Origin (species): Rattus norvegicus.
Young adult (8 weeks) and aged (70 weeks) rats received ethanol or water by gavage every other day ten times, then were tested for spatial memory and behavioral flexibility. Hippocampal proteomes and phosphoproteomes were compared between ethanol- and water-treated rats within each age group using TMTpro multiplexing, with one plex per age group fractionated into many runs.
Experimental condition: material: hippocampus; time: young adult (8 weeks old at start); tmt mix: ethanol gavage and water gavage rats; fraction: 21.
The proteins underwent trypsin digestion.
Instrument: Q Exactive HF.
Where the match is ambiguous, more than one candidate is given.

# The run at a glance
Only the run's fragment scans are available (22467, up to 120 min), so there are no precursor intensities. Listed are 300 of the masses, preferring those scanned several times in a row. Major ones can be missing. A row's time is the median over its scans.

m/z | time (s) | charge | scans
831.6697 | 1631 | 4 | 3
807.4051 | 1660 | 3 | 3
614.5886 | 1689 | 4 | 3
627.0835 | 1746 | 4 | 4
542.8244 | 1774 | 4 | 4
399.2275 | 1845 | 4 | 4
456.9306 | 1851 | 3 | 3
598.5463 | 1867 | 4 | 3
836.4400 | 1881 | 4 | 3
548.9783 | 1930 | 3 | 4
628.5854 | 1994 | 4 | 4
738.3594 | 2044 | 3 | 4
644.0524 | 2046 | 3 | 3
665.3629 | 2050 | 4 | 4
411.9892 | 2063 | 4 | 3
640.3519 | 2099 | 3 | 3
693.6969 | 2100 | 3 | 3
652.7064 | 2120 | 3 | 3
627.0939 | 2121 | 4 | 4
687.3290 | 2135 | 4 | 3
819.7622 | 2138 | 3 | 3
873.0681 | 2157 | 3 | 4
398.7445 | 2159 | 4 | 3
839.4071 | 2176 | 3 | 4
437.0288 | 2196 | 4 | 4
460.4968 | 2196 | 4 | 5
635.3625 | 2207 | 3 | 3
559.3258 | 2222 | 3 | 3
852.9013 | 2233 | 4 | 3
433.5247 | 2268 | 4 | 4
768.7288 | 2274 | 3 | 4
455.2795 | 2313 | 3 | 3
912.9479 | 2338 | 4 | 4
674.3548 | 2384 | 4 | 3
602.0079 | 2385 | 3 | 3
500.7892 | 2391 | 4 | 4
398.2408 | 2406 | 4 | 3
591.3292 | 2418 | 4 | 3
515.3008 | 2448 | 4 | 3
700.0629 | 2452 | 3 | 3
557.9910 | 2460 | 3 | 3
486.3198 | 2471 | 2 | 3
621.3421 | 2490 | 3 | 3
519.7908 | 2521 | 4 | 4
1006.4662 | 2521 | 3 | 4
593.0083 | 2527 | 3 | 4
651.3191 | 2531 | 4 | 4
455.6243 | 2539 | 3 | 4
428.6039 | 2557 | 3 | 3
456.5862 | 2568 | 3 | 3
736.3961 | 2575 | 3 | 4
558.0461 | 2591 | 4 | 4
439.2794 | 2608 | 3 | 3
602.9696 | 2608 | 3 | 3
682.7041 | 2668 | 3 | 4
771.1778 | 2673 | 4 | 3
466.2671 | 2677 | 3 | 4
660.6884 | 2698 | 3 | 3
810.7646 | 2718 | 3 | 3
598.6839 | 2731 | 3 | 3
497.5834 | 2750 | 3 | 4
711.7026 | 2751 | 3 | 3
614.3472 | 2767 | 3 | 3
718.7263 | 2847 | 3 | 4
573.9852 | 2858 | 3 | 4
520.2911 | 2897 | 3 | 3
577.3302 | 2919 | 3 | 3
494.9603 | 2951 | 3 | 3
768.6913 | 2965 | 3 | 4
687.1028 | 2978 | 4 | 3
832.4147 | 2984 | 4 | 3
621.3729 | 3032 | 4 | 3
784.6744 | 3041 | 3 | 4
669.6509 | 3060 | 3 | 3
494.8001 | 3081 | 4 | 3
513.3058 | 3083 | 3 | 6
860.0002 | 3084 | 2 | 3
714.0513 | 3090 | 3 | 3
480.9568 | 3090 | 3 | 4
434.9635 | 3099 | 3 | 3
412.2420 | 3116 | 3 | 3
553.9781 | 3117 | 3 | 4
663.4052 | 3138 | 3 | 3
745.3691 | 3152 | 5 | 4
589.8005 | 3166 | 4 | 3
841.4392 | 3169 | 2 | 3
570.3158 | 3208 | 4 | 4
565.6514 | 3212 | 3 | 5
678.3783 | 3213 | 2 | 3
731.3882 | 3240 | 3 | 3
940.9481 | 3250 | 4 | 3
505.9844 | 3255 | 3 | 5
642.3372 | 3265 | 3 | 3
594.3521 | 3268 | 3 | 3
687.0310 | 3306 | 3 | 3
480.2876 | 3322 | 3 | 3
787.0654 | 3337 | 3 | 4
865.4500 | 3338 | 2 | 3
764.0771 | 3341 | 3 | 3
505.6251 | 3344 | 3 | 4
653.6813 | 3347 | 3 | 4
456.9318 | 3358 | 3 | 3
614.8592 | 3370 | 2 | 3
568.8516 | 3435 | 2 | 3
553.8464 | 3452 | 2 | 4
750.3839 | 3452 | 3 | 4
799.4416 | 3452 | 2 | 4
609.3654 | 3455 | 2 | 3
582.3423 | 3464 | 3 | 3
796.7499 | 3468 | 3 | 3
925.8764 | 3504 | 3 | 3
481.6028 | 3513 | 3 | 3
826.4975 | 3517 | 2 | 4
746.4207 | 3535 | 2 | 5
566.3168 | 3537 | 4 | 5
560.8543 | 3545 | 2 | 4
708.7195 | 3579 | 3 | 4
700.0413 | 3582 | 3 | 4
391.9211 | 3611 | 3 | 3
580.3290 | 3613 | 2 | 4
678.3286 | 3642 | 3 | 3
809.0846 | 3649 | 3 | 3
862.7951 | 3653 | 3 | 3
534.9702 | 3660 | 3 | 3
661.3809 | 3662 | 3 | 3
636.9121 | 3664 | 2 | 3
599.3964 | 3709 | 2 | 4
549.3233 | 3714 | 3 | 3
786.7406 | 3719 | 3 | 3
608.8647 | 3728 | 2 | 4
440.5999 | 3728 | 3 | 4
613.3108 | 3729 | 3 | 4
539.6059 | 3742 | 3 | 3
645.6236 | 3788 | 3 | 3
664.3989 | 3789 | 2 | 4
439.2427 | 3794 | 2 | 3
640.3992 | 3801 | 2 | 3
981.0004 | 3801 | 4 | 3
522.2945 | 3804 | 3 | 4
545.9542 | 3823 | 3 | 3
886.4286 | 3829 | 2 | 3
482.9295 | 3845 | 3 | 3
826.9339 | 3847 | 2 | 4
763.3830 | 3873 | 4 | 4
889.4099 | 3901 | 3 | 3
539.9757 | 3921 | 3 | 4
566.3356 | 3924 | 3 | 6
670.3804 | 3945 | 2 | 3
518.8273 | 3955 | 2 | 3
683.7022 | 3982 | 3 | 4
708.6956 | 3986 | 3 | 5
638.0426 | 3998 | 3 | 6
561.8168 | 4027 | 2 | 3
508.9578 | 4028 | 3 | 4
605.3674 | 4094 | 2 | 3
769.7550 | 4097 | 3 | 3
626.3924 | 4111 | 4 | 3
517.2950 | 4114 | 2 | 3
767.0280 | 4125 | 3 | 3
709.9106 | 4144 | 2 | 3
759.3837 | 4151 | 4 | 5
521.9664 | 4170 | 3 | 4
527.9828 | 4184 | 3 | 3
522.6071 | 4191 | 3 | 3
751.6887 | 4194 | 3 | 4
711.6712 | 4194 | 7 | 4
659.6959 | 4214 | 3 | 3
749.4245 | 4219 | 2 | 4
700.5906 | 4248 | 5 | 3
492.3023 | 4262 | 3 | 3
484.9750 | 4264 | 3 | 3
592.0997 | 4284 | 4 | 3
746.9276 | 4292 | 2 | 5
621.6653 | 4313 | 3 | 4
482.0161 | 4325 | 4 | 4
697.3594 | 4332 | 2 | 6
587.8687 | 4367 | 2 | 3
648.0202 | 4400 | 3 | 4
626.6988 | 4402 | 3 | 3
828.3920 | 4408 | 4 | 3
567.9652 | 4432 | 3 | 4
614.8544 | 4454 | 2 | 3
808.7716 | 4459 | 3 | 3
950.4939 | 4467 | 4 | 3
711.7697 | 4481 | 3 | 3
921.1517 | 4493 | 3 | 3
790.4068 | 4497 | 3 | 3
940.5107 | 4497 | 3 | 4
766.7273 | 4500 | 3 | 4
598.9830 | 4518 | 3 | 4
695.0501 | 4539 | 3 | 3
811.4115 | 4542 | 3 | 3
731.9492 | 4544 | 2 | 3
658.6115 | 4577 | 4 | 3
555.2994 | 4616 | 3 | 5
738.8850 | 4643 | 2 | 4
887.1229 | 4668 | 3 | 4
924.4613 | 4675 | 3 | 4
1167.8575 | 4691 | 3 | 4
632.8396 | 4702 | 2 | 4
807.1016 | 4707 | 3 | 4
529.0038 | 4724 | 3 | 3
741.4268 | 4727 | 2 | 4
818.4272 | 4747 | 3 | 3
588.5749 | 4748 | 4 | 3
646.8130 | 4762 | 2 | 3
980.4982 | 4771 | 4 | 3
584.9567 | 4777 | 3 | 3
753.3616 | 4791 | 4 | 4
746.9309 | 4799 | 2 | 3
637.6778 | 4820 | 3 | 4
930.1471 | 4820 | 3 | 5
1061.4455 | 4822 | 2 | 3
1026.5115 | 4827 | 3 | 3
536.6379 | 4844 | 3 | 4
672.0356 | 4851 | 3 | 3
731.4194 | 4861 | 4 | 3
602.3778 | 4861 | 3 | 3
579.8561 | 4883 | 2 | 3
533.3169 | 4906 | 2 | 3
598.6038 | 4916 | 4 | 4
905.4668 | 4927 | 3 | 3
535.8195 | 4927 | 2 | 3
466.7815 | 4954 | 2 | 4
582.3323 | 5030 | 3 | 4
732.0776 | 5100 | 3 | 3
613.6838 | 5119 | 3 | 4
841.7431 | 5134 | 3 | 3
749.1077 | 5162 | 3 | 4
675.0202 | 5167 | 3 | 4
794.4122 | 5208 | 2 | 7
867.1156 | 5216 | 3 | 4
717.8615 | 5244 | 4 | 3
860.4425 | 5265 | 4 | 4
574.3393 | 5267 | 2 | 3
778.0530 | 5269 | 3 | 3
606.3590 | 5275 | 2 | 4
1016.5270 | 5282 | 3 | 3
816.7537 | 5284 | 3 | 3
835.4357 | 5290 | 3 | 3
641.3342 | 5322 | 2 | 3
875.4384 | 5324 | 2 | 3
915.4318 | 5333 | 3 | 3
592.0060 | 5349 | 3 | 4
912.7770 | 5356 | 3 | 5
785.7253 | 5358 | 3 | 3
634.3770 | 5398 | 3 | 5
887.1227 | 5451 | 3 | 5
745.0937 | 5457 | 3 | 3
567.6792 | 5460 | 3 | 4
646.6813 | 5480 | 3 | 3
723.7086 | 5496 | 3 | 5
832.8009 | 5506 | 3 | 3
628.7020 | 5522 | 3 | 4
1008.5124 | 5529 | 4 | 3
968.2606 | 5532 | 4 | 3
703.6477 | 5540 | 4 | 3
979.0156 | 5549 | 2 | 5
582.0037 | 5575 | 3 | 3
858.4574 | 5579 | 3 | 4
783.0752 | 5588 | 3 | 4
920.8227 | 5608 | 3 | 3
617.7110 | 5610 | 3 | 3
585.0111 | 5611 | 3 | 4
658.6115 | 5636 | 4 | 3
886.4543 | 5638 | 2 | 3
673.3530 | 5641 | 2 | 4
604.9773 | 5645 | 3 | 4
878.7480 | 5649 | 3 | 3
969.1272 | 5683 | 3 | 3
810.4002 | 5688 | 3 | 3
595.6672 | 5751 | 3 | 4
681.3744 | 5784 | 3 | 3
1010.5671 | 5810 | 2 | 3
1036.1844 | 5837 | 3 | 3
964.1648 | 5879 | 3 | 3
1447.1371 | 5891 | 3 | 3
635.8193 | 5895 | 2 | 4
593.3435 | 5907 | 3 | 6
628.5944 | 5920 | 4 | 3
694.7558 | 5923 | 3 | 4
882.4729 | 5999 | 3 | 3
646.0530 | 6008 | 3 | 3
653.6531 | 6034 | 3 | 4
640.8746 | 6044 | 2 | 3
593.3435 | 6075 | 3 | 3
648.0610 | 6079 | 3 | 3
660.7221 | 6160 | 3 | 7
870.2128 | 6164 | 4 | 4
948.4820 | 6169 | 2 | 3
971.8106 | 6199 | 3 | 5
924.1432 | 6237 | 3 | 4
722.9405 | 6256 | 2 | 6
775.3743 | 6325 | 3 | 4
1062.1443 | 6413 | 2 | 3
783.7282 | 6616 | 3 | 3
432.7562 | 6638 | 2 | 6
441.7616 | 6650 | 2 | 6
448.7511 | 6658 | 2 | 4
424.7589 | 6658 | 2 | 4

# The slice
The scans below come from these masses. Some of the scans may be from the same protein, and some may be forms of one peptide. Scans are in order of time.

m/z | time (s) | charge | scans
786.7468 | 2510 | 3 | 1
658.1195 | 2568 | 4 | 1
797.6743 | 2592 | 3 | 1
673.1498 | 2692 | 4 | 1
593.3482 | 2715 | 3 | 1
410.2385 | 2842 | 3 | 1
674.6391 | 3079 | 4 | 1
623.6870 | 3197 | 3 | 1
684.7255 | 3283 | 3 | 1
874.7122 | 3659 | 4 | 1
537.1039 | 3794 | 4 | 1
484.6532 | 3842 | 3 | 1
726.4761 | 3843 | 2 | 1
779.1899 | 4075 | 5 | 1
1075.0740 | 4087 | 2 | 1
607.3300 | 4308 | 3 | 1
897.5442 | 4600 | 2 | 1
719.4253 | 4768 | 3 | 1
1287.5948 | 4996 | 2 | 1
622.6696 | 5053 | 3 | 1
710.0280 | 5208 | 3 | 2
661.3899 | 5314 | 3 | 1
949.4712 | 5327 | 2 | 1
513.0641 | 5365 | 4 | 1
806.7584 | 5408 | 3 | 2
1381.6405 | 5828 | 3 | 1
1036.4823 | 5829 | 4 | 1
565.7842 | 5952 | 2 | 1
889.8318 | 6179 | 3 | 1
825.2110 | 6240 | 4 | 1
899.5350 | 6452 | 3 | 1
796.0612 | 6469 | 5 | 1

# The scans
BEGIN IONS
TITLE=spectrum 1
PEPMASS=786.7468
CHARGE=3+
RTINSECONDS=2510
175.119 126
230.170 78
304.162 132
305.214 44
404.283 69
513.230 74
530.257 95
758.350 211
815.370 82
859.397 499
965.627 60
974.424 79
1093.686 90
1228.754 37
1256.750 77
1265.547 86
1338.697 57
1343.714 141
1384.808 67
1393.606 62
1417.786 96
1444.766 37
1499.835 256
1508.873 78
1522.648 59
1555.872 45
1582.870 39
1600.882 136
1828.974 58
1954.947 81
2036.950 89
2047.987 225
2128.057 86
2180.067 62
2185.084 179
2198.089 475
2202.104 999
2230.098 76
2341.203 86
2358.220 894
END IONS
Proposed peptide: (tmtpro)-VK(tmtpro)EQYQDTPMPEER (very strong)
Ions assigned:
ion	m/z
y1	175.119
y2	304.162
whole tag	305.214
b1	404.283
y4-NH3	513.230
y4	530.257
y6	758.350
y7	859.397
b3	965.627
y8	974.424
b4	1093.686
a5	1228.754
b5	1256.750
y10	1265.547
b6	1384.808
y11	1393.606
b7	1499.835
y12	1522.648
b8-H2O	1582.870
b8	1600.882
b10	1828.974
y13	1954.947
parent	2358.220

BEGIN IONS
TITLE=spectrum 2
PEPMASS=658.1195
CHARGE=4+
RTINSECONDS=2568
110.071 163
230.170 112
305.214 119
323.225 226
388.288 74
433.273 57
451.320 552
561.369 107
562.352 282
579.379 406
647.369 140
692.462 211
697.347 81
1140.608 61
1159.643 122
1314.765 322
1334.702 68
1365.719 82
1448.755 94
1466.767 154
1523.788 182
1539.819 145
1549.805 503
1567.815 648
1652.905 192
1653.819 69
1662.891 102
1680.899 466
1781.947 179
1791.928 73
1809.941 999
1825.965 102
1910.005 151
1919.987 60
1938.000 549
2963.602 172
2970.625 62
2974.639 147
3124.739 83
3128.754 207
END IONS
Proposed peptide: (tmtpro)-QVDEHARPQTTLEQLQK(tmtpro) (very strong)
Ions assigned:
ion	m/z
immonium H	110.071
whole tag	305.214
b1	433.273
y1	451.320
y2-H2O	561.369
y2-NH3	562.352
y2	579.379
b3	647.369
y3	692.462
b7	1140.608
b9	1365.719
b10-H2O	1448.755
b10	1466.767
a11	1539.819
b11-H2O	1549.805
b11	1567.815
a12	1652.905
b12-H2O	1662.891
b12	1680.899
a13	1781.947
b13-H2O	1791.928
b13	1809.941
a14	1910.005
b14-H2O	1919.987
b14	1938.000

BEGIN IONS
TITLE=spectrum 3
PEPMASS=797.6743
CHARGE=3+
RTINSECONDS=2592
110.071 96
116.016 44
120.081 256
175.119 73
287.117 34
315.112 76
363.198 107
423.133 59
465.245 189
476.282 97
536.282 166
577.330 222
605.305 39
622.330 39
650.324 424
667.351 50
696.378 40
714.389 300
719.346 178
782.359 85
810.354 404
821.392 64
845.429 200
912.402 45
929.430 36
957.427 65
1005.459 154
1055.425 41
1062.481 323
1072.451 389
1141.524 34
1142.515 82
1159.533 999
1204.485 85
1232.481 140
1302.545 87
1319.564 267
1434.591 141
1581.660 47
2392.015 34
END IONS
Proposed peptide: (tmtpro)-C(cam)ANC(cam)FDC(cam)PGC(cam)MHTLSTR (very strong)
Ions assigned:
ion	m/z
immonium H	110.071
immonium F	120.081
y1	175.119
C(cam)PG internal	315.112
y3	363.198
C(cam)FD internal	423.133
b1	465.245
y4	476.282
b2	536.282
y5	577.330
a3	622.330
b3	650.324
y6-H2O	696.378
y6	714.389
a4	782.359
b4	810.354
y7	845.429
a5	929.430
b5	957.427
y8	1005.459
b6-NH3	1055.425
y9	1062.481
b6	1072.451
y10-H2O	1141.524
y10-NH3	1142.515
y10	1159.533
a7	1204.485
b7	1232.481
y11-NH3	1302.545
y11	1319.564
y12	1434.591
y13	1581.660

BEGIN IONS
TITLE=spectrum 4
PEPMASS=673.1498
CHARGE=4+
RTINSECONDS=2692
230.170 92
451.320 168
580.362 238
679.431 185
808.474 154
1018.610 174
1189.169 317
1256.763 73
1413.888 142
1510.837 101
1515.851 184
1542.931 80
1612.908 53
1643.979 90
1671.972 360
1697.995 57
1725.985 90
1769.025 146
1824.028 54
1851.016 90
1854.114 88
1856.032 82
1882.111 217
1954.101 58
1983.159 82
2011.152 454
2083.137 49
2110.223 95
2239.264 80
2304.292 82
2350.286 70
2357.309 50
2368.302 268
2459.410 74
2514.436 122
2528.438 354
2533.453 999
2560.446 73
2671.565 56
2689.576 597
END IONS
Proposed peptide: (tmtpro)-EK(tmtpro)K(tmtpro)DEEPLEVEK(tmtpro) (very strong)
Ions assigned:
ion	m/z
y1	451.320
y2	580.362
y3	679.431
y4	808.474
y6	1018.610
b4	1413.888
b5	1542.931
a6	1643.979
b6	1671.972
b7	1769.025
y10	1824.028
a8	1854.114
b8	1882.111
a9	1983.159
b9	2011.152
b10	2110.223
b11	2239.264
parent	2689.576

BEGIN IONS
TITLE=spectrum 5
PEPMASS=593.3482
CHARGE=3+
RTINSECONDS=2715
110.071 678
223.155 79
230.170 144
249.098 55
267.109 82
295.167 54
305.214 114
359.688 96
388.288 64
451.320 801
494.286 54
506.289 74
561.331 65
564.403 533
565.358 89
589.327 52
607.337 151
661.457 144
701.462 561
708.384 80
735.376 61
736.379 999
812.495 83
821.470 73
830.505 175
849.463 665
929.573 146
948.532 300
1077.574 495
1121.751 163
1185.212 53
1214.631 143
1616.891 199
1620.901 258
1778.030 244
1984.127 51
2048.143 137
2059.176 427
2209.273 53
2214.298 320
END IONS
Proposed peptide: (tmtpro)-SNTEIVEHIK(tmtpro) (very strong)
Ions assigned:
ion	m/z
immonium H	110.071
EH-H2O internal	249.098
EH internal	267.109
whole tag	305.214
y1	451.320
b2	506.289
y2	564.403
b3-H2O	589.327
b3	607.337
y3	701.462
a4	708.384
b4	736.379
y4-H2O	812.495
a5	821.470
y4	830.505
b5	849.463
y5	929.573
b6	948.532
b7	1077.574
b8	1214.631
parent	1778.030

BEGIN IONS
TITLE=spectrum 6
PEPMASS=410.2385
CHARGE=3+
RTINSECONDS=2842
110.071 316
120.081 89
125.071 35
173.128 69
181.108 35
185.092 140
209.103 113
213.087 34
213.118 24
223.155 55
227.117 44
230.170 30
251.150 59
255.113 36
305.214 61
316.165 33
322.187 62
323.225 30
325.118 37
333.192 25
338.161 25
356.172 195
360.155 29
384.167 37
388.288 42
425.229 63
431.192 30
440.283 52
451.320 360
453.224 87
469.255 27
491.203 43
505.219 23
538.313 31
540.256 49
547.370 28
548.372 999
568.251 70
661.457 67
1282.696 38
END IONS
Proposed peptide: DPFAHLPK(tmtpro) (very strong)
Ions assigned:
ion	m/z
immonium H	110.071
immonium F	120.081
AH-CO internal	181.108
a2	185.092
AH internal	209.103
b2	213.087
HL-CO internal	223.155
HL internal	251.150
whole tag	305.214
PFA internal	316.165
AHL internal	322.187
FAH internal	356.172
b3	360.155
b4	431.192
y1	451.320
PFAH internal	453.224
FAHL internal	469.255
a5	540.256
y2	548.372
b5	568.251
y3	661.457

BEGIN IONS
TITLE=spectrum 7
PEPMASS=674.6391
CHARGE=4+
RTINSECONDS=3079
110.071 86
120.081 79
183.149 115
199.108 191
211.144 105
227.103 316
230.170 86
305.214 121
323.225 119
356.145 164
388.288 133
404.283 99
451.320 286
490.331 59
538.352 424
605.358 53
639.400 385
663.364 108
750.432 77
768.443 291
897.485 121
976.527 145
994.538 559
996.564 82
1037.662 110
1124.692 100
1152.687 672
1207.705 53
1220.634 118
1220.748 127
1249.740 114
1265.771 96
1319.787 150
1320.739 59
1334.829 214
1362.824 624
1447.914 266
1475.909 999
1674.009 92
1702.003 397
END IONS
Proposed peptide: DK(tmtpro)DGK(tmtpro)PLLPEPEETSK(tmtpro) (very strong)
Ions assigned:
ion	m/z
PL-CO internal	183.149
PE-CO internal	199.108
PL internal	211.144
PE internal	227.103
whole tag	305.214
EPE internal	356.145
y1	451.320
GK(tmtpro) internal	490.331
y2	538.352
K(tmtpro)DG internal	605.358
y3	639.400
b3	663.364
y4-H2O	750.432
y4	768.443
y5	897.485
y6-H2O	976.527
y6	994.538
K(tmtpro)DGK(tmtpro) internal	1037.662
a5	1124.692
b5	1152.687
y8	1220.634
b6	1249.740
a7	1334.829
b7	1362.824
a8	1447.914
b8	1475.909
a10	1674.009
b10	1702.003

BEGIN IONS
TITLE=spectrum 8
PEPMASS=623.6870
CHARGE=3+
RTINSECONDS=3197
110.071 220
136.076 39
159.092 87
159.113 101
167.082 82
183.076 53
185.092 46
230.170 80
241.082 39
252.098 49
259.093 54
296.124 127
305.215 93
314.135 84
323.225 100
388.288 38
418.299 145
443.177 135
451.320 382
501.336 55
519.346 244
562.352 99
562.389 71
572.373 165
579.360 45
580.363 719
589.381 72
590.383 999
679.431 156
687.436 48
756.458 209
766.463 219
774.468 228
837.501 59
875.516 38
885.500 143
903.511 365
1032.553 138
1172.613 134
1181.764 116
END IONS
Proposed peptide: (tmtpro)-LTAPSEEASVEK(tmtpro) (very strong)
Ions assigned:
ion	m/z
PS-H2O internal	167.082
PS internal	185.092
EE-H2O internal	241.082
EE internal	259.093
PSE-H2O internal	296.124
whole tag	305.215
PSE internal	314.135
b1	418.299
PSEE internal	443.177
y1	451.320
b2-H2O	501.336
b2	519.346
y2-H2O	562.352
a3	562.389
b3-H2O	572.373
y2	580.363
b3	590.383
y3	679.431
b4	687.436
b5-H2O	756.458
y4	766.463
b5	774.468
y5	837.501
a6	875.516
b6-H2O	885.500
b6	903.511
b7	1032.553
b9-H2O	1172.613

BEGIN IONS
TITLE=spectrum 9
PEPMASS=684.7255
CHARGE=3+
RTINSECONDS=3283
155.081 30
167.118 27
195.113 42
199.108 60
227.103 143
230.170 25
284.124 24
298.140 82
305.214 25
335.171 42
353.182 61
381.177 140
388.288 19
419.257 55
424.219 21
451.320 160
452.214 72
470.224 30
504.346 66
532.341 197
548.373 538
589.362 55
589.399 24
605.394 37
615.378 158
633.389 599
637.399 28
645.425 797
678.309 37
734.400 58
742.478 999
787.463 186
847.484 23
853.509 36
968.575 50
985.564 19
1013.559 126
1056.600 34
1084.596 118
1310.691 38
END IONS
Proposed peptide: (tmtpro)-GGITPGPEAPEPPPK(tmtpro) (very strong)
Ions assigned:
ion	m/z
PG internal	155.081
PP-CO internal	167.118
PP internal	195.113
TP internal	199.108
PE internal	227.103
GPE internal	284.124
PEA internal	298.140
whole tag	305.214
TPGP internal	353.182
PGPE internal	381.177
b2	419.257
y1	451.320
PGPEA internal	452.214
a3	504.346
b3	532.341
y2	548.373
a4	605.394
b4-H2O	615.378
b4	633.389
y3	645.425
y4	742.478
b6	787.463
y5-H2O	853.509
y6	968.575
a8	985.564
b8	1013.559
a9	1056.600
b9	1084.596
b11	1310.691

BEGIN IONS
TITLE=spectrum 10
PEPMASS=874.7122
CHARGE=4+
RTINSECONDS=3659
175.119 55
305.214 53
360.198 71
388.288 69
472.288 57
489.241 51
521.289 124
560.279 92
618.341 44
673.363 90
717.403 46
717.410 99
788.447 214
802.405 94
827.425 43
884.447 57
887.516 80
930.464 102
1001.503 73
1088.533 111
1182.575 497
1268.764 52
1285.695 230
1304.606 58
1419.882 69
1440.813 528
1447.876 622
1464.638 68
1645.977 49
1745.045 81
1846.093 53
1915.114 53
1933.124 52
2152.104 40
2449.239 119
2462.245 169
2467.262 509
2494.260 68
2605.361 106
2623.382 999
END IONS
Proposed peptide: (tmtpro)-SEPVAVQK(tmtpro)PTVTSVC(cam)SESAQELAEGQR (very strong)
Ions assigned:
ion	m/z
y1	175.119
whole tag	305.214
y3	360.198
y4	489.241
b2	521.289
y5	560.279
b3	618.341
y6	673.363
b4	717.410
b5	788.447
y7	802.405
b6	887.516
y8	930.464
y9	1001.503
y10	1088.533
y12	1304.606
a8	1419.882
b8	1447.876
y13	1464.638
b10	1645.977
b11	1745.045
b12	1846.093
b13-H2O	1915.114
b13	1933.124

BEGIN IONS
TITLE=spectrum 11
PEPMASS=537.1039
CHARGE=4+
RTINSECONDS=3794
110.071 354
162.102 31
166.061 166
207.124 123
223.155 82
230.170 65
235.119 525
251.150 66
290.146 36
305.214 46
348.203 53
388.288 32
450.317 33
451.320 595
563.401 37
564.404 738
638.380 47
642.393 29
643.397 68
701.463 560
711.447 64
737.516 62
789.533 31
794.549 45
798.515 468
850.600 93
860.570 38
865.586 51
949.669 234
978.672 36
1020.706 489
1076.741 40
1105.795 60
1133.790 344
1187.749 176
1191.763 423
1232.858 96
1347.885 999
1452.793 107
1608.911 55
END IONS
Proposed peptide: (tmtpro)-K(tmtpro)LVAIVDPHIK(tmtpro) (very strong)
Ions assigned:
ion	m/z
immonium H	110.071
PH-CO internal	207.124
HI-CO internal	223.155
PH internal	235.119
HI internal	251.150
whole tag	305.214
PHI internal	348.203
y1	451.320
y2	564.404
y3	701.463
b1	737.516
y4	798.515
b2	850.600
b3	949.669
b4	1020.706
a5	1105.795
b5	1133.790
b6	1232.858
b7	1347.885

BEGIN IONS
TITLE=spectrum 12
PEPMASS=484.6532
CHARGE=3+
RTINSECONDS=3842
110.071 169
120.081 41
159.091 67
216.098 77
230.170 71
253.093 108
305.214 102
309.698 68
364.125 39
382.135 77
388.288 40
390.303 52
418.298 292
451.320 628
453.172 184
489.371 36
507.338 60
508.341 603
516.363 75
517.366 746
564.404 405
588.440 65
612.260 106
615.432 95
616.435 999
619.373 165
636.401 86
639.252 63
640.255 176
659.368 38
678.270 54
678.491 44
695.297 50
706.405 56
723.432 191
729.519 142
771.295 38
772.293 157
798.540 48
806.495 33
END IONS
Proposed peptide: (tmtpro)-LVVISQGK(tmtpro) (very strong)
Ions assigned:
ion	m/z
SQ internal	216.098
whole tag	305.214
a1	390.303
b1	418.298
y1	451.320
a2	489.371
y2	508.341
b2	517.366
a3	588.440
b3	616.435
y3-NH3	619.373
y3	636.401
y4-NH3	706.405
y4	723.432
b4	729.519
b5-H2O	798.540

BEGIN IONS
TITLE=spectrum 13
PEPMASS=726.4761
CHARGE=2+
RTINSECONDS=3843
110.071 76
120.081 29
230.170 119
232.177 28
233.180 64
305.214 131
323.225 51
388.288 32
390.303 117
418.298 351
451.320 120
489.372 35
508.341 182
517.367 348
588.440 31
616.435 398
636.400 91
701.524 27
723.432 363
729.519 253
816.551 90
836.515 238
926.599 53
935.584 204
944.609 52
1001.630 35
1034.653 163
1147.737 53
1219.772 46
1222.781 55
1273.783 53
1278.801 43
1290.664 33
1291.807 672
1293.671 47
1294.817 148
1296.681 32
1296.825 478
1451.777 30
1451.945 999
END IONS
The same neutral mass as scan 12, at another charge and at about the same time. Recurring here: scan 12's b1, b2, b3, b4, y1, y2, y3 and y4.
Proposed peptide: (tmtpro)-LVVISQGK(tmtpro) (very strong)
Ions assigned:
ion	m/z
whole tag	305.214
a1	390.303
b1	418.298
y1	451.320
a2	489.372
y2	508.341
b2	517.367
a3	588.440
b3	616.435
y3	636.400
a4	701.524
y4	723.432
b4	729.519
b5	816.551
y5	836.515
b6-H2O	926.599
y6	935.584
b6	944.609
b7	1001.630
y7	1034.653
parent	1451.945

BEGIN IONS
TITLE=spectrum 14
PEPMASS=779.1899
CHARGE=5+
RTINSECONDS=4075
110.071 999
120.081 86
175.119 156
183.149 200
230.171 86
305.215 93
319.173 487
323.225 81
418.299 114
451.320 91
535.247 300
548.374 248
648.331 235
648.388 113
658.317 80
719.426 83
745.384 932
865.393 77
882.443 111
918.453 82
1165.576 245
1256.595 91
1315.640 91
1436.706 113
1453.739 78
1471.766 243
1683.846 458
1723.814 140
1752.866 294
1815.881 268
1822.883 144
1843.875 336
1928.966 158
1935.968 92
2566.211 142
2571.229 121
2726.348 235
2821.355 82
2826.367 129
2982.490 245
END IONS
Proposed peptide: (tmtpro)-LTEAC(cam)AHLRDPDC(cam)LLVATDRDPWHPLTDGSR (very strong)
Ions assigned:
ion	m/z
immonium H	110.071
y1	175.119
whole tag	305.215
y3	319.173
b1	418.299
y5	535.247
y6	648.331
b3	648.388
b4	719.426
y7	745.384
y8	882.443
y10	1165.576
y12	1436.706
b10	1471.766
b12	1683.846
y15	1723.814
b29++	1815.881
y16	1822.883
b13	1843.875
y17	1935.968

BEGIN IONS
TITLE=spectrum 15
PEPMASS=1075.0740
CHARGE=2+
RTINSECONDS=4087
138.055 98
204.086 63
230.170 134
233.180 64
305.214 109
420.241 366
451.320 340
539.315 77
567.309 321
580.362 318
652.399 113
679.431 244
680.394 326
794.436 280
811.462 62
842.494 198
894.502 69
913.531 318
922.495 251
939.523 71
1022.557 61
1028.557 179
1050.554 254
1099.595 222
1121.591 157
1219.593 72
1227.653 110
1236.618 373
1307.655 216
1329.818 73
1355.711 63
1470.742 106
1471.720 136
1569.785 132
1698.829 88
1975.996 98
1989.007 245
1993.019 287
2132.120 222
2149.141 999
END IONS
Proposed peptide: (tmtpro)-DFINQQADAYVEK(tmtpro) (very strong)
Ions assigned:
ion	m/z
whole tag	305.214
b1	420.241
y1	451.320
a2	539.315
b2	567.309
y2	580.362
a3	652.399
y3	679.431
b3	680.394
b4	794.436
y4	842.494
a5	894.502
y5	913.531
b5	922.495
a6	1022.557
y6	1028.557
b6	1050.554
y7	1099.595
b7	1121.591
b8-NH3	1219.593
y8	1227.653
b8	1236.618
b9	1307.655
y9	1355.711
b11	1569.785
b12	1698.829
parent	2149.141

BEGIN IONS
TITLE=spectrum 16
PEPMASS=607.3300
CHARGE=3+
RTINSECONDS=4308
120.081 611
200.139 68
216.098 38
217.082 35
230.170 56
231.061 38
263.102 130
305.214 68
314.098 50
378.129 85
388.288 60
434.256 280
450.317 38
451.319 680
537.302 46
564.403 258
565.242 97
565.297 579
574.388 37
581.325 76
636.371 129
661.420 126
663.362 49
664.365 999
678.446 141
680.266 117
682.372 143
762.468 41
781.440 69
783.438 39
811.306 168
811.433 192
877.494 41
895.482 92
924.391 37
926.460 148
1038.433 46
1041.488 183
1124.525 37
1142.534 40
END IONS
Proposed peptide: (tmtpro)-EMVFDDTNLK(tmtpro) (very strong)
Ions assigned:
ion	m/z
immonium F	120.081
TN internal	216.098
DT internal	217.082
DD internal	231.061
FD internal	263.102
whole tag	305.214
FDD internal	378.129
b1	434.256
y1	451.319
a2	537.302
y2	564.403
b2	565.297
a3	636.371
y3-NH3	661.420
b3	664.365
y3	678.446
y4-NH3	762.468
a4	783.438
b4	811.433
y5-NH3	877.494
b5	926.460
b6	1041.488
b7-H2O	1124.525
b7	1142.534

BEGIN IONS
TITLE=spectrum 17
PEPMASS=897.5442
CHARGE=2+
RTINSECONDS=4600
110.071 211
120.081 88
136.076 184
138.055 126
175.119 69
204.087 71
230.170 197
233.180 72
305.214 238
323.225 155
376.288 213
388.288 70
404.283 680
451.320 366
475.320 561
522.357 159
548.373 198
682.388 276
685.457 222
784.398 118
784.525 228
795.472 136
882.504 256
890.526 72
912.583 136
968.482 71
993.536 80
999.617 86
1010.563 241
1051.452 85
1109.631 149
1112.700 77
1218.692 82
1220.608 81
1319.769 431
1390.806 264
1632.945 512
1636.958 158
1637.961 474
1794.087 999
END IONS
Proposed peptide: (tmtpro)-VAPLVQSLC(cam)AK(tmtpro) (very strong)
Ions assigned:
ion	m/z
whole tag	305.214
a1	376.288
b1	404.283
y1	451.320
b2	475.320
y2	522.357
y3	682.388
b4	685.457
b5	784.525
y4	795.472
y5	882.504
b6	912.583
y6-NH3	993.536
b7	999.617
y6	1010.563
y7	1109.631
b8	1112.700
y9	1319.769
y10	1390.806
parent	1794.087

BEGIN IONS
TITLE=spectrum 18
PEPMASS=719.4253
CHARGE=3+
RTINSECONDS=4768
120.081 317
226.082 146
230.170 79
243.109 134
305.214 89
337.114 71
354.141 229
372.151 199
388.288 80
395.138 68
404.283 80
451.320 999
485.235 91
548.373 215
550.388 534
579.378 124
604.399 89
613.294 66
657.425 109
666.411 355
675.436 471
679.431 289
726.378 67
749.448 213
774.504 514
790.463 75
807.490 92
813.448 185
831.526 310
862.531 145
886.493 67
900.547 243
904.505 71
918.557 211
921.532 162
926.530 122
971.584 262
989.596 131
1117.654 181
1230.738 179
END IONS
Proposed peptide: (tmtpro)-VLSAVGSAQLLM(ox)SQK(tmtpro) (very strong)
Ions assigned:
ion	m/z
whole tag	305.214
b1	404.283
y1	451.320
y2	579.378
b3	604.399
b4-H2O	657.425
y3	666.411
b4	675.436
y4-CH4SO	749.448
b5	774.504
y4	813.448
b6	831.526
y5-CH4SO	862.531
b7-H2O	900.547
b7	918.557
y5	926.530
b8-H2O	971.584
b8	989.596
b9	1117.654
b10	1230.738

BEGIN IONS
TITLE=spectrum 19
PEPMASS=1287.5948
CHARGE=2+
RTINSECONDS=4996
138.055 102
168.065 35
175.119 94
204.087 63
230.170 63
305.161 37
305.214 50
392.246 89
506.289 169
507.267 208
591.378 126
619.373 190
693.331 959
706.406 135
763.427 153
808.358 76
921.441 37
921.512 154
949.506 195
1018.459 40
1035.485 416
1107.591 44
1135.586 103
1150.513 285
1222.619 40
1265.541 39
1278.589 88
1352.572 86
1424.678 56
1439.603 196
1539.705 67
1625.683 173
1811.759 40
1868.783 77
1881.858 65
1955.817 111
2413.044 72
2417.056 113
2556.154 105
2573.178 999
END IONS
Proposed peptide: (tmtpro)-SNISGWWSSDDNLDGEGGAFR (very strong)
Ions assigned:
ion	m/z
y1	175.119
y2-NH3	305.161
whole tag	305.214
b1	392.246
b2	506.289
y5	507.267
a3	591.378
b3	619.373
y7	693.331
b4	706.406
b5	763.427
y8	808.358
y9	921.441
a6	921.512
b6	949.506
y10-NH3	1018.459
y10	1035.485
a7	1107.591
b7	1135.586
y11	1150.513
b8	1222.619
y12	1265.541
parent-H2O++	1278.589
y13	1352.572
b10	1424.678
y14	1439.603
b11	1539.705
y15	1625.683
y16	1811.759
y17	1868.783
b14	1881.858
y18	1955.817

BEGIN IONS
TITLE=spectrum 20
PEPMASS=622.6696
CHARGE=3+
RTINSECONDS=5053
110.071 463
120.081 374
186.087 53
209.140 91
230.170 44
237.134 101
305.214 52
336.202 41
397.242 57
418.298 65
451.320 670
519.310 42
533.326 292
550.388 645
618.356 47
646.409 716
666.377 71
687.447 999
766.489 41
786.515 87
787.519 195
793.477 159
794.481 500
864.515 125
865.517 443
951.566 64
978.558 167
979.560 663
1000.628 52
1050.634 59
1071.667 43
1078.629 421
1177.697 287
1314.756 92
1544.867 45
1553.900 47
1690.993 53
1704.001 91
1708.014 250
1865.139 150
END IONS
Proposed peptide: (tmtpro)-VDFPQ(deam)DQLATLTGR (very weak); (tmtpro)-VDFPQDQ(deam)LATLTGR (very weak)
Ions assigned under the best match:
ion	m/z
immonium F	120.081
whole tag	305.214
b2	519.310
y6	618.356
b3	666.377

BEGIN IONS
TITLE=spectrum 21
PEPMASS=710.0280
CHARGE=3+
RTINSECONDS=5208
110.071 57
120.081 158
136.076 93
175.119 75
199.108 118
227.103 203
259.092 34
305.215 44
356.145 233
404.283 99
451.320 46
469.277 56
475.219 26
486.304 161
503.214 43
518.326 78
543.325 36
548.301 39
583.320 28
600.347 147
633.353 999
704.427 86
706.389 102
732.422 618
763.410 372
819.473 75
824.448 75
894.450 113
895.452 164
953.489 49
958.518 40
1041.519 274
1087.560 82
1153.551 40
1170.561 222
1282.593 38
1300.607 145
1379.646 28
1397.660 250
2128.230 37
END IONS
Proposed peptide: (tmtpro)-VNDVPEEFMYNPLTR (very strong)
Ions assigned:
ion	m/z
immonium F	120.081
immonium Y	136.076
y1	175.119
PE-CO internal	199.108
PE internal	227.103
EE internal	259.092
whole tag	305.215
PEE internal	356.145
b1	404.283
y4-NH3	469.277
y4	486.304
PEEF internal	503.214
b2	518.326
y5-NH3	583.320
y5	600.347
b3	633.353
a4	704.427
b4	732.422
y6	763.410
y7	894.450
b6	958.518
y8	1041.519
b7	1087.560
y9	1170.561

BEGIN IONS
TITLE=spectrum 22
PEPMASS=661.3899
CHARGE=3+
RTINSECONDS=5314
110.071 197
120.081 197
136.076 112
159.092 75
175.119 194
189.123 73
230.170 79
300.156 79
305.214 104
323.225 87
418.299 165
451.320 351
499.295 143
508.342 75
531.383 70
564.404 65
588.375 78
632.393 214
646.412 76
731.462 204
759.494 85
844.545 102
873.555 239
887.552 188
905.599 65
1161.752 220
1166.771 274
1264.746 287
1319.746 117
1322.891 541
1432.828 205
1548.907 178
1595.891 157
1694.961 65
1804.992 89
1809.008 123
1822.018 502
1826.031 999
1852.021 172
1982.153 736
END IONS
Proposed peptide: (tmtpro)-EQRPFFPILYVIR (very strong)
Ions assigned:
ion	m/z
immonium F	120.081
immonium Y	136.076
y1	175.119
whole tag	305.214
y7	873.555
y10	1264.746
b8	1319.746
b9	1432.828
y12	1548.907
b10	1595.891
b11	1694.961
parent	1982.153

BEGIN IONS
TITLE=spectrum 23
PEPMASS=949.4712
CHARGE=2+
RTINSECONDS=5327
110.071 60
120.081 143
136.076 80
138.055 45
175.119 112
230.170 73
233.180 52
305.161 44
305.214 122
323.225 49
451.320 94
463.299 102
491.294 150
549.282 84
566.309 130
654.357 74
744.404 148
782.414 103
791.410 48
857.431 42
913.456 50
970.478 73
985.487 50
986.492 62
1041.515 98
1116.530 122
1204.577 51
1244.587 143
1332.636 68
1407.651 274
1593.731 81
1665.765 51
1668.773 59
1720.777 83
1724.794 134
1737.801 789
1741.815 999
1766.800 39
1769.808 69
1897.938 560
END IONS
Proposed peptide: (tmtpro)-WYQMGAYQPFFR (very strong)
Ions assigned:
ion	m/z
immonium F	120.081
immonium Y	136.076
y1	175.119
y2-NH3	305.161
whole tag	305.214
a1	463.299
b1	491.294
y4-NH3	549.282
y4	566.309
b2	654.357
b3	782.414
y6	857.431
b4	913.456
b5	970.478
y8	985.487
y8 13C	986.492
b6	1041.515
y9	1116.530
b7	1204.577
y10	1244.587
b8	1332.636
y11	1407.651
parent	1897.938

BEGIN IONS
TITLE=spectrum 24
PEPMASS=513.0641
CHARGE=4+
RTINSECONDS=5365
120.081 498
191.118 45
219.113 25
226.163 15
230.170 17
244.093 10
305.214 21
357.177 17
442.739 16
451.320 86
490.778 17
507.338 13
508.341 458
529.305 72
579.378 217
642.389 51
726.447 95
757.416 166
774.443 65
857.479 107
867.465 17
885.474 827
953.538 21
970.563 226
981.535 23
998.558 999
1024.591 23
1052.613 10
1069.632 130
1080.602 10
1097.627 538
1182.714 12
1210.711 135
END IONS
Proposed peptide: (tmtpro)-SHIDQLVLIFAGK(tmtpro) (very strong)
Ions assigned:
ion	m/z
immonium F	120.081
FA-CO internal	191.118
FA internal	219.113
y1++	226.163
DQ internal	244.093
whole tag	305.214
IDQ internal	357.177
y1	451.320
b6-H2O++	490.778
y2	508.341
b2	529.305
y3	579.378
b3	642.389
y4	726.447
b4	757.416
a5	857.479
b5-H2O	867.465
b5	885.474
a6	970.563
b6-NH3	981.535
b6	998.558
a7	1069.632
b7-NH3	1080.602
b7	1097.627
a8	1182.714
b8	1210.711

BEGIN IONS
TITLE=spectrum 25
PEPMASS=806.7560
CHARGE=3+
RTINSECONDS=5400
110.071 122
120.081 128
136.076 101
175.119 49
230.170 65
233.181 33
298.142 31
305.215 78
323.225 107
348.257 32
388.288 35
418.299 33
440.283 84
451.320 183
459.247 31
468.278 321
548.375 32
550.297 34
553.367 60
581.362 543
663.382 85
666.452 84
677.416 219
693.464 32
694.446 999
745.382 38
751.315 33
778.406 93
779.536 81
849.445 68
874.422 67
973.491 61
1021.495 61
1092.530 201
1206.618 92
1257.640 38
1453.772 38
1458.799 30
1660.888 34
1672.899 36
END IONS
Proposed peptide: (tmtpro)-NMIDAGDALIYMEPEK(tmtpro) (very strong)
Ions assigned:
ion	m/z
immonium Y	136.076
whole tag	305.215
y1	451.320
b2	550.297
b3	663.382
y3	677.416
b4	778.406
b5	849.445
b7	1021.495
b8	1092.530

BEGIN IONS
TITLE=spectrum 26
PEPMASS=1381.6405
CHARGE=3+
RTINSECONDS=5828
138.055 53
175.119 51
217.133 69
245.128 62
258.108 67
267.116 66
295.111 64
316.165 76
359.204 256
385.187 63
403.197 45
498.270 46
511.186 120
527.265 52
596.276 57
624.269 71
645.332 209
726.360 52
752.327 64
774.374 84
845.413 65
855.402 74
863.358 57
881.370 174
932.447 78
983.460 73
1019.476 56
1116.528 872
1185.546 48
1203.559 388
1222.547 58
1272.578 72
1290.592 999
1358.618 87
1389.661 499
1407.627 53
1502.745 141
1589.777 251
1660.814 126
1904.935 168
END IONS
Proposed peptide: MYTDIQEPMLNAAQEQFGGNPFASLVSSPSSAEGTQPSR (very strong)
Ions assigned:
ion	m/z
y1	175.119
PF-CO internal	217.133
PF internal	245.128
QE internal	258.108
a2	267.116
b2	295.111
PFA internal	316.165
y3	359.204
PFAS internal	403.197
b4	511.186
PMLNA internal	527.265
a5	596.276
b5	624.269
y6	645.332
b6	752.327
y7	774.374
y8	845.413
b7-H2O	863.358
b7	881.370
y9	932.447
y10	1019.476
y11	1116.528
y12-H2O	1185.546
y12	1203.559
b10	1222.547
y13-H2O	1272.578
y13	1290.592
y14	1389.661
b12	1407.627
y15	1502.745
y16	1589.777
y17	1660.814
y19	1904.935

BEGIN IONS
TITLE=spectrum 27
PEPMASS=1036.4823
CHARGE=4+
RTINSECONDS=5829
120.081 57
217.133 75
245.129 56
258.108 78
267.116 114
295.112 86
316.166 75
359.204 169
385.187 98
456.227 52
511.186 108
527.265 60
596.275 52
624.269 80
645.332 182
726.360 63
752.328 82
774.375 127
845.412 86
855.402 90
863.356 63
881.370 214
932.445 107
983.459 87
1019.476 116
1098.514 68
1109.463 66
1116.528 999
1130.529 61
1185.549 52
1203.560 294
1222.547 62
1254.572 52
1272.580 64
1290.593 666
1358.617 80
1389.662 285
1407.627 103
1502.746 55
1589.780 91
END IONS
Same neutral mass as scan 26, at another charge and at about the same time. Recurring here: that scan's y9, y10, y11, y12, y13, y14, y15 and y16.
Proposed peptide: MYTDIQEPMLNAAQEQFGGNPFASLVSSPSSAEGTQPSR (very strong)
Ions assigned:
ion	m/z
immonium F	120.081
PF-CO internal	217.133
PF internal	245.129
QE internal	258.108
a2	267.116
b2	295.112
PFA internal	316.166
y3	359.204
PMLN internal	456.227
b4	511.186
PMLNA internal	527.265
a5	596.275
b5	624.269
y6	645.332
b6	752.328
y7	774.375
y8	845.412
b7-H2O	863.356
b7	881.370
y9	932.445
y10	1019.476
y11-H2O	1098.514
b9	1109.463
y11	1116.528
y12-H2O	1185.549
y12	1203.560
b10	1222.547
y13-H2O	1272.580
y13	1290.593
y14	1389.662
b12	1407.627
y15	1502.746
y16	1589.780

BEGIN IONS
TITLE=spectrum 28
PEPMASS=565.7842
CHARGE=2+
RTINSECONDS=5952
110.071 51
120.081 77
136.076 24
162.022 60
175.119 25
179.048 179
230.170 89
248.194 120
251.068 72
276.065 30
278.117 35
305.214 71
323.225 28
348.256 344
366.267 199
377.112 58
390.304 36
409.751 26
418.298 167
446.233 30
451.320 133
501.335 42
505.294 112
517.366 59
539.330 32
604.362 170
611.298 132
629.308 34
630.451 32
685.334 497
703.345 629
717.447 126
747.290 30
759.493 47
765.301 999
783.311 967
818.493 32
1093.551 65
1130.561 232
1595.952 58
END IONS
Proposed peptide: not identified

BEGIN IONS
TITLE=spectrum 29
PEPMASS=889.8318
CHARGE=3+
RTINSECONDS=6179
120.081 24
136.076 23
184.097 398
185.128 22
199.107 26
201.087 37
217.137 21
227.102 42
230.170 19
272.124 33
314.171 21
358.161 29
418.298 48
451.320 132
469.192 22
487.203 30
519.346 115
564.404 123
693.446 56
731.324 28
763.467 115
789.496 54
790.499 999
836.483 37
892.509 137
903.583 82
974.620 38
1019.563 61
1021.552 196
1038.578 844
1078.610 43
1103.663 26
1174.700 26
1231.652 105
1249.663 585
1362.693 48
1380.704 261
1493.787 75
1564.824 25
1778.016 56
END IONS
Proposed peptide: (tmtpro)-ITPFEEK(succ)MIAEAIPELK(tmtpro) (strong)
Ions assigned:
ion	m/z
immonium F	120.081
IA internal	185.128
TP internal	199.107
AE internal	201.087
PE internal	227.102
AEA internal	272.124
IAE internal	314.171
EK(succ) internal	358.161
b1	418.298
y1	451.320
EEK(succ)-H2O internal	469.192
EEK(succ) internal	487.203
b2	519.346
y2	564.404
y3	693.446
PFEEK(succ) internal	731.324
b4	763.467
y4	790.499
b5	892.509
y5	903.583
y6	974.620
b6	1021.552
y7	1103.663
y8	1174.700
b7-H2O	1231.652
b7	1249.663
b8-H2O	1362.693
b8	1380.704
b9	1493.787
b10	1564.824

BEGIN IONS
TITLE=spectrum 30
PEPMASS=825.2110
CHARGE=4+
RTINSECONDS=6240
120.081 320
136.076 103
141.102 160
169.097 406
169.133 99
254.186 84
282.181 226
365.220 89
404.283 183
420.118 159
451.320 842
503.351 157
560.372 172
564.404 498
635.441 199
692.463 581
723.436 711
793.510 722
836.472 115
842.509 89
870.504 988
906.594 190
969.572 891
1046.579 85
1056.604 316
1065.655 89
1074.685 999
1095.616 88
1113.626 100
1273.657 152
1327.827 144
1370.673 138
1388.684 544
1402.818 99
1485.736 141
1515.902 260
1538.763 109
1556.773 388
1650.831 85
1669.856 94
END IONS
Proposed peptide: (tmtpro)-VVGYFVSGC(cam)DPAIMGIGPVPAITGALK(tmtpro) (very strong)
Ions assigned:
ion	m/z
immonium F	120.081
immonium Y	136.076
PA-CO internal	141.102
PA internal	169.097
PAI internal	282.181
PVPA internal	365.220
b1	404.283
SGC(cam)D internal	420.118
y1	451.320
b2	503.351
b3	560.372
y2	564.404
y3	635.441
y4	692.463
b4	723.436
y5	793.510
a5	842.509
b5	870.504
y6	906.594
b6	969.572
b7	1056.604
y8	1074.685
b8-H2O	1095.616
b8	1113.626
b9	1273.657
y11	1327.827
b10-H2O	1370.673
b10	1388.684
b11	1485.736
b12-H2O	1538.763
b12	1556.773
b13	1669.856

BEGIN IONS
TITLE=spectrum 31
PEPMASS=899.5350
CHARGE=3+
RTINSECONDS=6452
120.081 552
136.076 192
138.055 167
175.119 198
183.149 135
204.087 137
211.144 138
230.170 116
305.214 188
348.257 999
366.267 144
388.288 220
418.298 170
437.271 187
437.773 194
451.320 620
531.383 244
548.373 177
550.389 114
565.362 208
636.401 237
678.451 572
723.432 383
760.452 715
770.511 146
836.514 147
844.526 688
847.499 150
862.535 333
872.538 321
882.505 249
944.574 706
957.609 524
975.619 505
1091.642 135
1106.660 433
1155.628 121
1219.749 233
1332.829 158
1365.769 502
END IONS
Proposed peptide: none found

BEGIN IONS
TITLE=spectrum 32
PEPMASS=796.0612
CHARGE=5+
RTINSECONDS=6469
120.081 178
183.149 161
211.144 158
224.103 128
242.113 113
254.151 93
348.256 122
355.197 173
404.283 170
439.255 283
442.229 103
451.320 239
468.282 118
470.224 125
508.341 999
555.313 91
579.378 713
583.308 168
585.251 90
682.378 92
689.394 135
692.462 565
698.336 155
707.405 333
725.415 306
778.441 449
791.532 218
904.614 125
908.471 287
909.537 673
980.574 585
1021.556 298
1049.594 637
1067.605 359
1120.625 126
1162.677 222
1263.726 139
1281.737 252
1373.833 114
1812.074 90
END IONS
Proposed peptide: (tmtpro)-VFSSALASITLDTSPGSLIPLLDPDSGLLVLAGK(tmtpro) (strong)
Ions assigned:
ion	m/z
immonium F	120.081
IP-CO internal	183.149
IP internal	211.144
SPG-H2O internal	224.103
SPG internal	242.113
PGSL internal	355.197
b1	404.283
PLLD internal	439.255
y1	451.320
PGSLI internal	468.282
PDSGL internal	470.224
y2	508.341
y3	579.378
PDSGLL internal	583.308
y4	692.462
b4-H2O	707.405
b4	725.415
b5-H2O	778.441
y5	791.532
y6	904.614
b6	909.537
b7	980.574
b8-H2O	1049.594
b8	1067.605
b9-H2O	1162.677
b10-H2O	1263.726
b10	1281.737
y11	1373.833
y15	1812.074

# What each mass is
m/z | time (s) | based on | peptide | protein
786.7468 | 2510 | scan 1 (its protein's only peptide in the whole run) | (tmtpro)-VK(tmtpro)EQYQDTPMPEER | Pkp2 (or a close relative) (rests on one peptide)
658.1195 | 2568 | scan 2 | (tmtpro)-QVDEHARPQTTLEQLQK(tmtpro) | a variant or close relative of Acaa2
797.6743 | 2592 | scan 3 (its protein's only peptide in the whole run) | (tmtpro)-C(cam)ANC(cam)FDC(cam)PGC(cam)MHTLSTR | Dctn4 (rests on one peptide)
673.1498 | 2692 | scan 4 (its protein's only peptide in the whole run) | (tmtpro)-EK(tmtpro)K(tmtpro)DEEPLEVEK(tmtpro) | Palm3 (rests on one peptide)
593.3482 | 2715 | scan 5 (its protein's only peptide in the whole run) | (tmtpro)-SNTEIVEHIK(tmtpro) | Mrps25 (rests on one peptide)
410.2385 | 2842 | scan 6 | DPFAHLPK(tmtpro) | Eef1g
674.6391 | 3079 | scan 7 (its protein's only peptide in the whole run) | DK(tmtpro)DGK(tmtpro)PLLPEPEETSK(tmtpro) | Cast (rests on one peptide)
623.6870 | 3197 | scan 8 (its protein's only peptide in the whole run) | (tmtpro)-LTAPSEEASVEK(tmtpro) | Ppp1r16a (rests on one peptide)
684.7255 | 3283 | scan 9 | (tmtpro)-GGITPGPEAPEPPPK(tmtpro) | Dlgap4
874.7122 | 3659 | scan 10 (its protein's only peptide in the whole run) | (tmtpro)-SEPVAVQK(tmtpro)PTVTSVC(cam)SESAQELAEGQR | Pdlim5 (or a close relative) (rests on one peptide)
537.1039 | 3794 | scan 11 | (tmtpro)-K(tmtpro)LVAIVDPHIK(tmtpro) | Ganab
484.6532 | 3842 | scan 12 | (tmtpro)-LVVISQGK(tmtpro) | Dpysl2 (or a close relative)
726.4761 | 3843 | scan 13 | (tmtpro)-LVVISQGK(tmtpro) | Dpysl2 (or a close relative)
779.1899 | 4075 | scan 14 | (tmtpro)-LTEAC(cam)AHLRDPDC(cam)LLVATDRDPWHPLTDGSR | Pdxp
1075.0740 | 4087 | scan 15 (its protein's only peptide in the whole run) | (tmtpro)-DFINQQADAYVEK(tmtpro) | Scg3 (rests on one peptide)
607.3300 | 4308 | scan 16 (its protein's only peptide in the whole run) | (tmtpro)-EMVFDDTNLK(tmtpro) | Ptpn1 (rests on one peptide)
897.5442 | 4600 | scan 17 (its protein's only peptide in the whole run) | (tmtpro)-VAPLVQSLC(cam)AK(tmtpro) | Fads1 (rests on one peptide)
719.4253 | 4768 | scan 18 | (tmtpro)-VLSAVGSAQLLM(ox)SQK(tmtpro) | Dlgap4
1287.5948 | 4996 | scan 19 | (tmtpro)-SNISGWWSSDDNLDGEGGAFR | Dlgap4
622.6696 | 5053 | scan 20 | (tmtpro)-VDFPQ(deam)DQLATLTGR (only a guess) | Mdh2, if the peptide is right
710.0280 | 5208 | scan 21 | (tmtpro)-VNDVPEEFMYNPLTR | Sec24a
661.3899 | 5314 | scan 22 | (tmtpro)-EQRPFFPILYVIR | Sec24a
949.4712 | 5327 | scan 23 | (tmtpro)-WYQMGAYQPFFR | Ganab
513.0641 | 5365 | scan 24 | (tmtpro)-SHIDQLVLIFAGK(tmtpro) | Ubqln1
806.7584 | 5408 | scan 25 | (tmtpro)-NMIDAGDALIYMEPEK(tmtpro) | Lars1
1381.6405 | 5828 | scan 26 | MYTDIQEPMLNAAQEQFGGNPFASLVSSPSSAEGTQPSR | Ubqln1
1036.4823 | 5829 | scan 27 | MYTDIQEPMLNAAQEQFGGNPFASLVSSPSSAEGTQPSR | Ubqln1
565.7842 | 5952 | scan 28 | unassigned | -
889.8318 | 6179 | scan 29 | (tmtpro)-ITPFEEK(succ)MIAEAIPELK(tmtpro) | Mdh2
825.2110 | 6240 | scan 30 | (tmtpro)-VVGYFVSGC(cam)DPAIMGIGPVPAITGALK(tmtpro) | Acaa2
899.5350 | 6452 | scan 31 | unassigned | -
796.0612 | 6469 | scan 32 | (tmtpro)-VFSSALASITLDTSPGSLIPLLDPDSGLLVLAGK(tmtpro) | Coro7

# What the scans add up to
- Scans 2 and 30: 2 peptides of 3-ketoacyl-CoA thiolase, mitochondrial (Acaa2, P13437) or of its close relatives.
- Scans 9, 18 and 19: 3 peptides of Disks large-associated protein 4 (Dlgap4, P97839). These scans cover residues 199-219, 624-638 and 842-856 of its 992 residues.
- Scans 11 and 23: 2 peptides of Glucosidase II alpha subunit (Ganab, D3ZAN3). These scans cover residues 484-494 and 685-696 of its 966 residues.
- Scans 21 and 22: 2 peptides of SEC24 homolog A, COPII coat complex component (Sec24a, D3ZZA8). These scans cover residues 454-468 and 1040-1052 of its 1089 residues.
- Scans 24, 26 and 27: 2 peptides of Ubiquilin-1 (Ubqln1, Q9JJP9). These scans cover residues 62-74 and 266-304 of its 582 residues.